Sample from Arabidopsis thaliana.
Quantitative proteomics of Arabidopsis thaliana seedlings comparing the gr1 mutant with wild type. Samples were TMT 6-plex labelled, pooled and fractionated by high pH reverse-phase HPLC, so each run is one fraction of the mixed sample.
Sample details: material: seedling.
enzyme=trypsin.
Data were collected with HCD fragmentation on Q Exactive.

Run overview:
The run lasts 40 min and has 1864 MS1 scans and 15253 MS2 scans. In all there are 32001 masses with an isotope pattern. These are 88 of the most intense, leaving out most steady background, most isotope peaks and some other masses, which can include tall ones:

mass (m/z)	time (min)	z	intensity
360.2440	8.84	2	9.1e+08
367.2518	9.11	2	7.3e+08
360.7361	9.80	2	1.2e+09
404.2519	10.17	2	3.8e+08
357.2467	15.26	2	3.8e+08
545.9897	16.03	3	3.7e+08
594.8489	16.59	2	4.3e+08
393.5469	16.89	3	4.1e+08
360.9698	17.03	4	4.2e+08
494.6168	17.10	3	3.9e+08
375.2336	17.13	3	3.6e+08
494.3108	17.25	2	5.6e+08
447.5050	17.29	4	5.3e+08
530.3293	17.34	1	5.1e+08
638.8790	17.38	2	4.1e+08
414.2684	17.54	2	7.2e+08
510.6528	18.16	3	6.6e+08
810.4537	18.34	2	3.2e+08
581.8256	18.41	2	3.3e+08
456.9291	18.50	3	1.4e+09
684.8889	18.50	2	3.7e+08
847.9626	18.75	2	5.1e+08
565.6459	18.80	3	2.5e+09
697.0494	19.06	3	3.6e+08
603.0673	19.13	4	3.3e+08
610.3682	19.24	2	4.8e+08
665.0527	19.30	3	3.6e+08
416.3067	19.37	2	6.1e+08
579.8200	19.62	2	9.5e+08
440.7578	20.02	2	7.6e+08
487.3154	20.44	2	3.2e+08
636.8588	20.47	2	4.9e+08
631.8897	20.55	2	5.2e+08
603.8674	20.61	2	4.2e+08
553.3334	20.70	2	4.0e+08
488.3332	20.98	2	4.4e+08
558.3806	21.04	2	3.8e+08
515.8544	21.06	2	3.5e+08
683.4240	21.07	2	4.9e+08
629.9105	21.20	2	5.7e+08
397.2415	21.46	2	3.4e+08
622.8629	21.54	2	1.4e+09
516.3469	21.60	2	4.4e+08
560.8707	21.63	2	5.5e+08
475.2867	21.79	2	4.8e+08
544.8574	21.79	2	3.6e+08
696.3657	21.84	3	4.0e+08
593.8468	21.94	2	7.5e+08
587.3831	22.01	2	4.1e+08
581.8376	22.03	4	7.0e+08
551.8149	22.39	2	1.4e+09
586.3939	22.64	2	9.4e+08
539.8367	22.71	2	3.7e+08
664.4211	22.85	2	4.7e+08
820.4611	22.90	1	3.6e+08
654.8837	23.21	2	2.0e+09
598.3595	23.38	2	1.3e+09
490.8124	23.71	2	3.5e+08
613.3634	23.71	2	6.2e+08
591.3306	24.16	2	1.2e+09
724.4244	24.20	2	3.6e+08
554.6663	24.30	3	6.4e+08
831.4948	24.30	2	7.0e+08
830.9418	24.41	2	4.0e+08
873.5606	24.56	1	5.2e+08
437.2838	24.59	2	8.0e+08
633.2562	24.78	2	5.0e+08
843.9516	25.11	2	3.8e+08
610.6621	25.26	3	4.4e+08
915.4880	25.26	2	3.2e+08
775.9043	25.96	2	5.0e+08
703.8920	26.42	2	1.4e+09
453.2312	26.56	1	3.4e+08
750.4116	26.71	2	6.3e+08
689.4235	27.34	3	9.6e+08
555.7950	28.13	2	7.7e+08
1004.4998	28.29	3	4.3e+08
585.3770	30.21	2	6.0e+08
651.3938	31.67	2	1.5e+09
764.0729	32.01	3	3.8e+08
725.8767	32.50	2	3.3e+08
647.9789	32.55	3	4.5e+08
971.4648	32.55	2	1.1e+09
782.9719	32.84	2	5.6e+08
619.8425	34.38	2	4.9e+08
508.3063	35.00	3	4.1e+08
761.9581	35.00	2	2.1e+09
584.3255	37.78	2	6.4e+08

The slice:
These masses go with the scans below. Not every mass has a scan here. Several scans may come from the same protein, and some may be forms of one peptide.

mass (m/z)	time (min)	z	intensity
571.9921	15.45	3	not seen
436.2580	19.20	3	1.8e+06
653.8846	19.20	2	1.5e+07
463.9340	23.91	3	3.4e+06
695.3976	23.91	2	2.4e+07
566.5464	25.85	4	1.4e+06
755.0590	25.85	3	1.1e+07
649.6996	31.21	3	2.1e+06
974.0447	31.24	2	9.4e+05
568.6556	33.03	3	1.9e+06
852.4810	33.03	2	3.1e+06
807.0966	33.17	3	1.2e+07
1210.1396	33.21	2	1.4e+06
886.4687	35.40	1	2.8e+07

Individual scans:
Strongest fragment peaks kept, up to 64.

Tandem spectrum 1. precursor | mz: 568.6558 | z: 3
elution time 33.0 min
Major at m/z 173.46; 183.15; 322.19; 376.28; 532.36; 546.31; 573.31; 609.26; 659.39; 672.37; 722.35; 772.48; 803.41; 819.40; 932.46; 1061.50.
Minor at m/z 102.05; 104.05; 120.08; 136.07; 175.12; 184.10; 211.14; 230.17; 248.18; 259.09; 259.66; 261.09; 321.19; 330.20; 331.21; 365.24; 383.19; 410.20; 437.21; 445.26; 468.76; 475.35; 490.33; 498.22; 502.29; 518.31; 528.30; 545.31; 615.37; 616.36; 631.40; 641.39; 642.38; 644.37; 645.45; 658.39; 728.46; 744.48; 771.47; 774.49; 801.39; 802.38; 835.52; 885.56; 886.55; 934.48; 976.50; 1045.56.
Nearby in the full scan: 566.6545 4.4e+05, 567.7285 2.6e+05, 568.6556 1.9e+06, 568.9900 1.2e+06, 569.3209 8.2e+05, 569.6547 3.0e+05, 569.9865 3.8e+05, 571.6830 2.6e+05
Likeliest peptide: [TMT6plex]-TNTLLIPLGDDFR - 0.99
Source protein: Alpha-mannosidase 2 (GMII, Q9LFR0)
Annotation:
F immonium 120.08
y1 175.12
int(IP-CO) 183.15
int(IP) 211.14
cleaved tag 230.17
y2 322.19
int(PLGD) 383.19
y7++ 410.20
y3 437.21
b2 445.26
int(PLGDD) 498.22
a3 518.31
b3-H2O 528.30
b3 546.31
y5 609.26
a4 631.40
b4-H2O 641.39
b4 659.39
y6 722.35
a5 744.48
b5 772.48
y7-H2O 801.39
y7 819.40
b6 885.56
y9 1045.56

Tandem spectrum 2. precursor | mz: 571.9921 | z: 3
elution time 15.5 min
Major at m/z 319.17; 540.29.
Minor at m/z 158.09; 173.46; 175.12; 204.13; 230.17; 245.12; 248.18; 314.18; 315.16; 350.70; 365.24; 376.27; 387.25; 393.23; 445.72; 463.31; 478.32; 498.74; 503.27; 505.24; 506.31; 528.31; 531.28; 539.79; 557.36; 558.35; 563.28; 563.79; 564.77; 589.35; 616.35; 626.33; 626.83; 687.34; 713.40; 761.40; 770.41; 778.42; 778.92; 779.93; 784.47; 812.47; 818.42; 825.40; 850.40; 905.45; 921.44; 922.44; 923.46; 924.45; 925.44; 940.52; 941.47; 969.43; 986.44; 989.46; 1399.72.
Likeliest peptide: [TMT6plex]-AK[TMT6plex]DYAEDSK[TMT6plex] - 0.90
Source protein: Late embryogenesis abundant protein (LEA) family protein (AXX17_At5g42430, A0A178UQA5)
Annotation:
cleaved tag 230.17
y1 376.27
b3++ 387.25
y2 463.31
b7++ 626.33
b7++ isotope 626.83
y5-NH3 761.40
y5 778.42
y6-H2O 923.46
y6-NH3 924.45
y6 941.47

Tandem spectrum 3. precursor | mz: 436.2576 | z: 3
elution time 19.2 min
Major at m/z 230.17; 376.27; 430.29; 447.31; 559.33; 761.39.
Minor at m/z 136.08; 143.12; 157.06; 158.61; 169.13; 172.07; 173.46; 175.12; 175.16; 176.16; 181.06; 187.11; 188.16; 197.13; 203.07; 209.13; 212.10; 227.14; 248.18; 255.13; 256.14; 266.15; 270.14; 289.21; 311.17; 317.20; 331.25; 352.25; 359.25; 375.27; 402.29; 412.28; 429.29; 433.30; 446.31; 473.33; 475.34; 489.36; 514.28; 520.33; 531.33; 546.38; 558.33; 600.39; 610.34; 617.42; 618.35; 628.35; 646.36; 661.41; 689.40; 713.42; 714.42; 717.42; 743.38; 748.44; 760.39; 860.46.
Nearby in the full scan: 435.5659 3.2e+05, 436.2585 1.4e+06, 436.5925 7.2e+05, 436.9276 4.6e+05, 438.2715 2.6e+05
Likeliest peptide: [TMT6plex]-SLESDVAK[TMT6plex] - 0.99
Source protein: Peroxisomal and mitochondrial division factor 2 (PMD2, Q9SHJ6)
Annotation:
int(SD) 203.07
cleaved tag 230.17
a1 289.21
b1 317.20
y1-NH3 359.25
y1 376.27
a2 402.29
b2-H2O 412.28
b2 430.29
y2 447.31
a3 531.33
y3 546.38
b3 559.33
b4-H2O 628.35
b4 646.36
y4 661.41
b5-H2O 743.38
y5 748.44
b5 761.39
b6 860.46

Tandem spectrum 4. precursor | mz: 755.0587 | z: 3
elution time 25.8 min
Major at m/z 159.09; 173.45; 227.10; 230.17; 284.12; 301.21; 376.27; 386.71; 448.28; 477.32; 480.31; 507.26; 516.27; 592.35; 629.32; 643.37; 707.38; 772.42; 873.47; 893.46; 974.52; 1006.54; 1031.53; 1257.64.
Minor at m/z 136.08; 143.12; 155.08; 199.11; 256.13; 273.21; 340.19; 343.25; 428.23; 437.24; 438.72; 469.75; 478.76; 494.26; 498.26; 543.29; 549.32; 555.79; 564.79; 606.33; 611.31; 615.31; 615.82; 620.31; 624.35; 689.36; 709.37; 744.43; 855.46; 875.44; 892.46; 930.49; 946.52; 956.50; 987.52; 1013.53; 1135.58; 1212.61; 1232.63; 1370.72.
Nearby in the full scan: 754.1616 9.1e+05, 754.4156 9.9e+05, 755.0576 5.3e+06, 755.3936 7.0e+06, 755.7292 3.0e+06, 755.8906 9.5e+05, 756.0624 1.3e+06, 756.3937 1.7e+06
Likeliest peptide: [TMT6plex]-IHYETTGPEIWDDTK[TMT6plex] - 0.99
Source protein: Cysteine synthase, mitochondrial (OASC, Q43725)
Annotation:
Y immonium 136.08
int(GP) 155.08
W immonium 159.09
int(PE-CO) 199.11
int(PE) 227.10
cleaved tag 230.17
int(TGP) 256.13
int(GPE) 284.12
int(PEI) 340.19
b1 343.25
y1 376.27
b4++ 386.71
b5-H2O++ 428.23
b5++ 437.24
y5-NH3++ 438.72
y2 477.32
b6-H2O++ 478.76
b2 480.31
b7-H2O++ 507.26
b7++ 516.27
b8-H2O++ 555.79
b8++ 564.79
y3 592.35
b9-H2O++ 620.31
b9++ 629.32
b3 643.37
y4-H2O 689.36
y4 707.38
a4 744.43
b4 772.42
b5-H2O 855.46
b5 873.47
y5-H2O 875.44
y5 893.46
a6 946.52
b6-H2O 956.50
b6 974.52
y6 1006.54
b7-H2O 1013.53
b7 1031.53
y7 1135.58
y8 1232.63
b9 1257.64
b10 1370.72

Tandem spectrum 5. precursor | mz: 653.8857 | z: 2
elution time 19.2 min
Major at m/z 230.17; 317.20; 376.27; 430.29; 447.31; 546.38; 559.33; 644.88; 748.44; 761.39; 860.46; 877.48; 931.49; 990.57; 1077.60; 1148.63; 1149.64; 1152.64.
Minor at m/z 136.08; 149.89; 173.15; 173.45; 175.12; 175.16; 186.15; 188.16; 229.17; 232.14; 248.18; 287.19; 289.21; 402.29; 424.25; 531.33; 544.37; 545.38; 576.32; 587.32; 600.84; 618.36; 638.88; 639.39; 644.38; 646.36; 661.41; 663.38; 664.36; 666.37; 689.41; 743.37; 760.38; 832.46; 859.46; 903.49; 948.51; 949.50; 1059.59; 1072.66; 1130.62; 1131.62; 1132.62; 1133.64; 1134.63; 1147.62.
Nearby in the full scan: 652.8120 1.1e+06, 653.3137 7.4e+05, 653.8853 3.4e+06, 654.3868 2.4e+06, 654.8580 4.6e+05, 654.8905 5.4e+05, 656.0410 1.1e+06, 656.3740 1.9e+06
The same neutral mass as scan 3, at another charge and at about the same time. Shared peaks include scan 3's b4, b5, b6, y1, y2, y3, y4 and y5.
Likeliest peptide: [TMT6plex]-SLESDVAK[TMT6plex] - 0.99
Source protein: Peroxisomal and mitochondrial division factor 2 (PMD2, Q9SHJ6)
Annotation:
cleaved tag 230.17
a1 289.21
b1 317.20
y1 376.27
a2 402.29
b2 430.29
y2 447.31
a3 531.33
y3 546.38
b3 559.33
y4-NH3 644.38
precursor-H2O++ 644.88
b4 646.36
y4 661.41
y5 748.44
b5 761.39
a6 832.46
b6 860.46
y6 877.48
a7 903.49
b7 931.49
y7 990.57

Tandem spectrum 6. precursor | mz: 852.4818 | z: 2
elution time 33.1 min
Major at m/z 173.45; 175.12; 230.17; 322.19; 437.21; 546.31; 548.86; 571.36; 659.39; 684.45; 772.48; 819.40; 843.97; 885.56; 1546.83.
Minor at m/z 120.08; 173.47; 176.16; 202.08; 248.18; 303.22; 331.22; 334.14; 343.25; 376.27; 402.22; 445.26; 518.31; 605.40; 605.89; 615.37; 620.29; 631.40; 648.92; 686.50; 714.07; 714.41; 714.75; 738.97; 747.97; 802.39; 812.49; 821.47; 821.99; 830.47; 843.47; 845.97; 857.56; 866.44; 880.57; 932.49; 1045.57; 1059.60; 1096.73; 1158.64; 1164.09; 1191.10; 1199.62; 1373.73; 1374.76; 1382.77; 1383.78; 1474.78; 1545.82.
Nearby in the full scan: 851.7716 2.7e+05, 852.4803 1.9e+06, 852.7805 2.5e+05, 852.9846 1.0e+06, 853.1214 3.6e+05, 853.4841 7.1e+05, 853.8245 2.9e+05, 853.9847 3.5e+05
The same neutral mass as scan 1, in a different charge state and at about the same time. Shared peaks include scan 1's b4, b5, b6, y1, y2, y3, y7 and y9.
Likeliest peptide: [TMT6plex]-TNTLLIPLGDDFR - 0.99
Source protein: Alpha-mannosidase 2 (GMII, Q9LFR0)
Annotation:
F immonium 120.08
y1 175.12
cleaved tag 230.17
a1 303.22
y2 322.19
b1 331.22
y3 437.21
b2 445.26
a3 518.31
b3 546.31
a4 631.40
b4 659.39
b5 772.48
y7 819.40
precursor-H2O++ 843.47
precursor-NH3++ 843.97
b6 885.56
y8 932.49
y9 1045.57
y10 1158.64
y12 1373.73
b11 1382.77
b11 isotope 1383.78

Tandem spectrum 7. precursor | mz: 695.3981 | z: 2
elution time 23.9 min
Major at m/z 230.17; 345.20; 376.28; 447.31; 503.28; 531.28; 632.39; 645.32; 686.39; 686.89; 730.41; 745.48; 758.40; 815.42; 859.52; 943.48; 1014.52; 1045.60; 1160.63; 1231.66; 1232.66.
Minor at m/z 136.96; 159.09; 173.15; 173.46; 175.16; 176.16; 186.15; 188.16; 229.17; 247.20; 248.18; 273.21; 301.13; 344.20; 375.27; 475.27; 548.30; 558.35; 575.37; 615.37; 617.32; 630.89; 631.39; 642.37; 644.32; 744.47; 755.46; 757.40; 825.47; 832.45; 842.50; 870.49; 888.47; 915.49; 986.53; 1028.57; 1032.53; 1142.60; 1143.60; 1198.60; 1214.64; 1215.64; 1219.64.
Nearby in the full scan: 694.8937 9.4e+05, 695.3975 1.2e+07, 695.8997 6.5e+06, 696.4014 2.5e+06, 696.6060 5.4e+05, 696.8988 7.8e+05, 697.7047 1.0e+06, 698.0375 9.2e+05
Likeliest peptide: [TMT6plex]-DWNIGQAK[TMT6plex] - 0.99
Source protein: Ubiquitin-activating enzyme E1 1 (UBA1, P93028) (or a close relative)
Annotation:
W immonium 159.09
cleaved tag 230.17
int(WN) 301.13
b1 345.20
y1 376.28
y2 447.31
a2 503.28
b2 531.28
y3-NH3 558.35
y3 575.37
y4-NH3 615.37
a3 617.32
y4 632.39
b3 645.32
precursor-H2O++ 686.39
precursor-NH3++ 686.89
a4 730.41
y5 745.48
b4 758.40
b5 815.42
y6-NH3 842.50
y6 859.52
a6 915.49
b6 943.48
b7 1014.52
y7-NH3 1028.57
y7 1045.60

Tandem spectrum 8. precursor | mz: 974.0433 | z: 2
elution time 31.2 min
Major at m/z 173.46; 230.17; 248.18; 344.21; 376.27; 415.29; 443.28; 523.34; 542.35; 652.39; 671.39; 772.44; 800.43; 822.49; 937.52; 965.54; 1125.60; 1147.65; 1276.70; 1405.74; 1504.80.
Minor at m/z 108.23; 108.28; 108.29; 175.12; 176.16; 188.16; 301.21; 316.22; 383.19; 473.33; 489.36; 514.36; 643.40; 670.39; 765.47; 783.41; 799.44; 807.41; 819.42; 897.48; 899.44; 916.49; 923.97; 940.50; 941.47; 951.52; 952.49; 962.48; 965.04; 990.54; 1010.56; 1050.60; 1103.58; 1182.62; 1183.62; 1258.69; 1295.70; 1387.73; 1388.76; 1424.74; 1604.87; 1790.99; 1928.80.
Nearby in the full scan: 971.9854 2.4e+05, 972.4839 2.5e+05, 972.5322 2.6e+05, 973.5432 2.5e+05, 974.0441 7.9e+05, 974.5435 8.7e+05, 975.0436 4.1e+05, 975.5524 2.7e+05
Likeliest peptide: [TMT6plex]-NVVEEPLN[Deamidated]GIEFK[TMT6plex] - 0.99
Source protein: Peroxisomal and mitochondrial division factor 2 (PMD2, Q9SHJ6)
Annotation:
cleaved tag 230.17
a1 316.22
b1 344.21
y1 376.27
int(PLN[Deamidated]G) 383.19
a2 415.29
b2 443.28
a3 514.36
y2 523.34
b3 542.35
a4 643.40
y3 652.39
b4 671.39
y4 765.47
a5 772.44
b5-NH3 783.41
b5 800.43
y5 822.49
b6 897.48
y6 937.52
precursor-H2O++ 965.04
precursor-NH3++ 965.54
b7 1010.56
y7 1050.60
b8 1125.60
y8 1147.65
b9 1182.62
y9-H2O 1258.69
y9 1276.70
b10 1295.70
y10-H2O 1387.73
y10 1405.74
b11 1424.74
y11 1504.80

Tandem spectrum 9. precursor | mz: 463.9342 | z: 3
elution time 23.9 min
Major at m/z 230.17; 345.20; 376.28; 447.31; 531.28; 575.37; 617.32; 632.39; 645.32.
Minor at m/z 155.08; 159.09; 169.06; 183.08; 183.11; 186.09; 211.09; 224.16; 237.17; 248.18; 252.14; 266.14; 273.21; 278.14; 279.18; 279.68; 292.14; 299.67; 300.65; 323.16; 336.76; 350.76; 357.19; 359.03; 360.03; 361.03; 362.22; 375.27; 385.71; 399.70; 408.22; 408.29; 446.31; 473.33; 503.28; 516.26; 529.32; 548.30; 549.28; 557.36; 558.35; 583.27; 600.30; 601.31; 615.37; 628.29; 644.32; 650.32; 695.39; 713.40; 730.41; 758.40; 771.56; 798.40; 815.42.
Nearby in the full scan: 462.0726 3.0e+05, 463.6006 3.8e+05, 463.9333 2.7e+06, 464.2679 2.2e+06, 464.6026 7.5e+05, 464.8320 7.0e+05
The same neutral mass as scan 7, in a different charge state and at about the same time. Recurring here: scan 7's b2, b3, b4, b5, y1, y2, y3 and y4.
Likeliest peptide: [TMT6plex]-DWNIGQAK[TMT6plex] - 0.99
Source protein: Ubiquitin-activating enzyme E1 1 (UBA1, P93028) (or a close relative)
Annotation:
W immonium 159.09
int(GQ) 186.09
y2++ 224.16
cleaved tag 230.17
b1 345.20
y1 376.28
y2 447.31
a2 503.28
b2 531.28
y3-H2O 557.36
y3-NH3 558.35
y3 575.37
y4-NH3 615.37
a3 617.32
b3-NH3 628.29
y4 632.39
b3 645.32
precursor++ 695.39
a4 730.41
b4 758.40
b5-NH3 798.40
b5 815.42

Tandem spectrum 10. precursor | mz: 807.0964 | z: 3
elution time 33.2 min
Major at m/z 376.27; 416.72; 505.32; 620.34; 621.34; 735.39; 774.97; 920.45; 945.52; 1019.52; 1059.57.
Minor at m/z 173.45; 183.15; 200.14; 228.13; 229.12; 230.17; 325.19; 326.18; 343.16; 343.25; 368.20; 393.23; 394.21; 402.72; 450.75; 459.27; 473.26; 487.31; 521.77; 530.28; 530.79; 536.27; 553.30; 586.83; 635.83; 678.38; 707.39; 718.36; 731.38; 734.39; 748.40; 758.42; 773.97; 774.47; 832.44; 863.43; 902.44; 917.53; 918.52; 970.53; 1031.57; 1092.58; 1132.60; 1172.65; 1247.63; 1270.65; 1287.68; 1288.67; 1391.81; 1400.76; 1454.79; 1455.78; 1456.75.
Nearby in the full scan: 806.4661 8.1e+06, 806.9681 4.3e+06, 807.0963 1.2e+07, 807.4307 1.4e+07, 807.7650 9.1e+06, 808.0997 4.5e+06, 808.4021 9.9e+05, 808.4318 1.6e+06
Likeliest peptide: [TMT6plex]-YLDNPLNIDLVGDQDEK[TMT6plex] - 0.99
Source protein: DEAD-box ATP-dependent RNA helicase 3, chloroplastic (RH3, Q8L7S8)
Annotation:
int(LN-CO) 200.14
int(LN) 228.13
int(LD) 229.12
cleaved tag 230.17
int(NPL) 325.19
int(LDN) 343.16
y1 376.27
b1 393.23
y2-H2O 487.31
y2 505.32
int(PLNID) 553.30
y3 620.34
b3 621.34
a4 707.39
b4-NH3 718.36
y4-NH3 731.38
b4 735.39
y4 748.40
b5 832.44
y5 863.43
y6-H2O 902.44
a6 917.53
y6 920.45
b6 945.52
y7 1019.52
a7 1031.57
b7 1059.57
y8 1132.60
b8 1172.65
y9 1247.63
b9-NH3 1270.65
b9 1287.68
b10 1400.76
y11-H2O 1456.75

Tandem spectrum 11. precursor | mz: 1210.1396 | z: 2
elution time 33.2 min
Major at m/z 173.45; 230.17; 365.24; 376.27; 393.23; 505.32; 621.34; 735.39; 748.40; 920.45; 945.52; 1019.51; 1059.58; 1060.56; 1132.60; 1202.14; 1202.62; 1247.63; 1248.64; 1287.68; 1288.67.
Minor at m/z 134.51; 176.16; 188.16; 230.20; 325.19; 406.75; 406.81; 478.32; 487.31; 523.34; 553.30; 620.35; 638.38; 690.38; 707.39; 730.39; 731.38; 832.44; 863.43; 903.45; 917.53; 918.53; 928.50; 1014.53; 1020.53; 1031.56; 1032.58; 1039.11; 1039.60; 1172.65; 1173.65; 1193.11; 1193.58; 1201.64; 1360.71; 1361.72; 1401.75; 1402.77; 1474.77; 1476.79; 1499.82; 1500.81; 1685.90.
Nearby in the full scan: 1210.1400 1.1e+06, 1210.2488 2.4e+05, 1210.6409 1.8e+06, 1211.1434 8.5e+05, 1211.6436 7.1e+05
Same neutral mass as scan 10, in a different charge state and at about the same time. Recurring here: scan 10's y2, y3, y4, y5, y6, y7, y8 and y9.
Likeliest peptide: [TMT6plex]-YLDNPLNIDLVGDQDEK[TMT6plex] - 0.99
Source protein: DEAD-box ATP-dependent RNA helicase 3, chloroplastic (RH3, Q8L7S8)
Annotation:
cleaved tag 230.17
int(NPL) 325.19
a1 365.24
y1 376.27
b1 393.23
a2 478.32
y2-H2O 487.31
y2 505.32
int(PLNID) 553.30
y3 620.35
b3 621.34
a4 707.39
y4-H2O 730.39
y4-NH3 731.38
b4 735.39
y4 748.40
b5 832.44
y5 863.43
a6 917.53
y6 920.45
b6-NH3 928.50
b6 945.52
y7 1019.51
b7 1059.58
y8 1132.60
b8 1172.65
b8 isotope 1173.65
precursor-NH3++ 1201.64
y9 1247.63
y9 isotope 1248.64
b9 1287.68
y10 1360.71
y10 isotope 1361.72
y11 1474.77
b11 1499.82

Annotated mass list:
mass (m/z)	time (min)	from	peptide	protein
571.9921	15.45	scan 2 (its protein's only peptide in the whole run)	[TMT6plex]-AK[TMT6plex]DYAEDSK[TMT6plex]	Late embryogenesis abundant protein (LEA) family protein (A0A178UQA5) (rests on one peptide)
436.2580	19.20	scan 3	[TMT6plex]-SLESDVAK[TMT6plex]	PMD2
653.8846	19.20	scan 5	[TMT6plex]-SLESDVAK[TMT6plex]	PMD2
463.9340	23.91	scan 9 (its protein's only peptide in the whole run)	[TMT6plex]-DWNIGQAK[TMT6plex]	UBA1 (or a close relative) (rests on one peptide)
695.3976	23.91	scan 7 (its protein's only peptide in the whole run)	[TMT6plex]-DWNIGQAK[TMT6plex]	UBA1 (or a close relative) (rests on one peptide)
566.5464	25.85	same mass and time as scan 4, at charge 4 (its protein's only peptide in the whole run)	[TMT6plex]-IHYETTGPEIWDDTK[TMT6plex]	OASC (rests on one peptide)
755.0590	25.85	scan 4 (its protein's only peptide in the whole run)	[TMT6plex]-IHYETTGPEIWDDTK[TMT6plex]	OASC (rests on one peptide)
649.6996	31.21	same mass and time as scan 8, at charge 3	[TMT6plex]-NVVEEPLN[Deamidated]GIEFK[TMT6plex]	PMD2
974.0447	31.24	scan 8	[TMT6plex]-NVVEEPLN[Deamidated]GIEFK[TMT6plex]	PMD2
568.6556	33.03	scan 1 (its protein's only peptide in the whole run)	[TMT6plex]-TNTLLIPLGDDFR	GMII (rests on one peptide)
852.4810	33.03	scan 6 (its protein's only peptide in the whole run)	[TMT6plex]-TNTLLIPLGDDFR	GMII (rests on one peptide)
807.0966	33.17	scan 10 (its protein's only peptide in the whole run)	[TMT6plex]-YLDNPLNIDLVGDQDEK[TMT6plex]	RH3 (rests on one peptide)
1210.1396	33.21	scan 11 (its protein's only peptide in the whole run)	[TMT6plex]-YLDNPLNIDLVGDQDEK[TMT6plex]	RH3 (rests on one peptide)
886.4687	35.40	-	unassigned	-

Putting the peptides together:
- Scans 3, 5 and 8: 2 peptides of Peroxisomal and mitochondrial division factor 2 (PMD2, Q9SHJ6). These scans cover residues 215-222 and 274-286 of its 323 residues.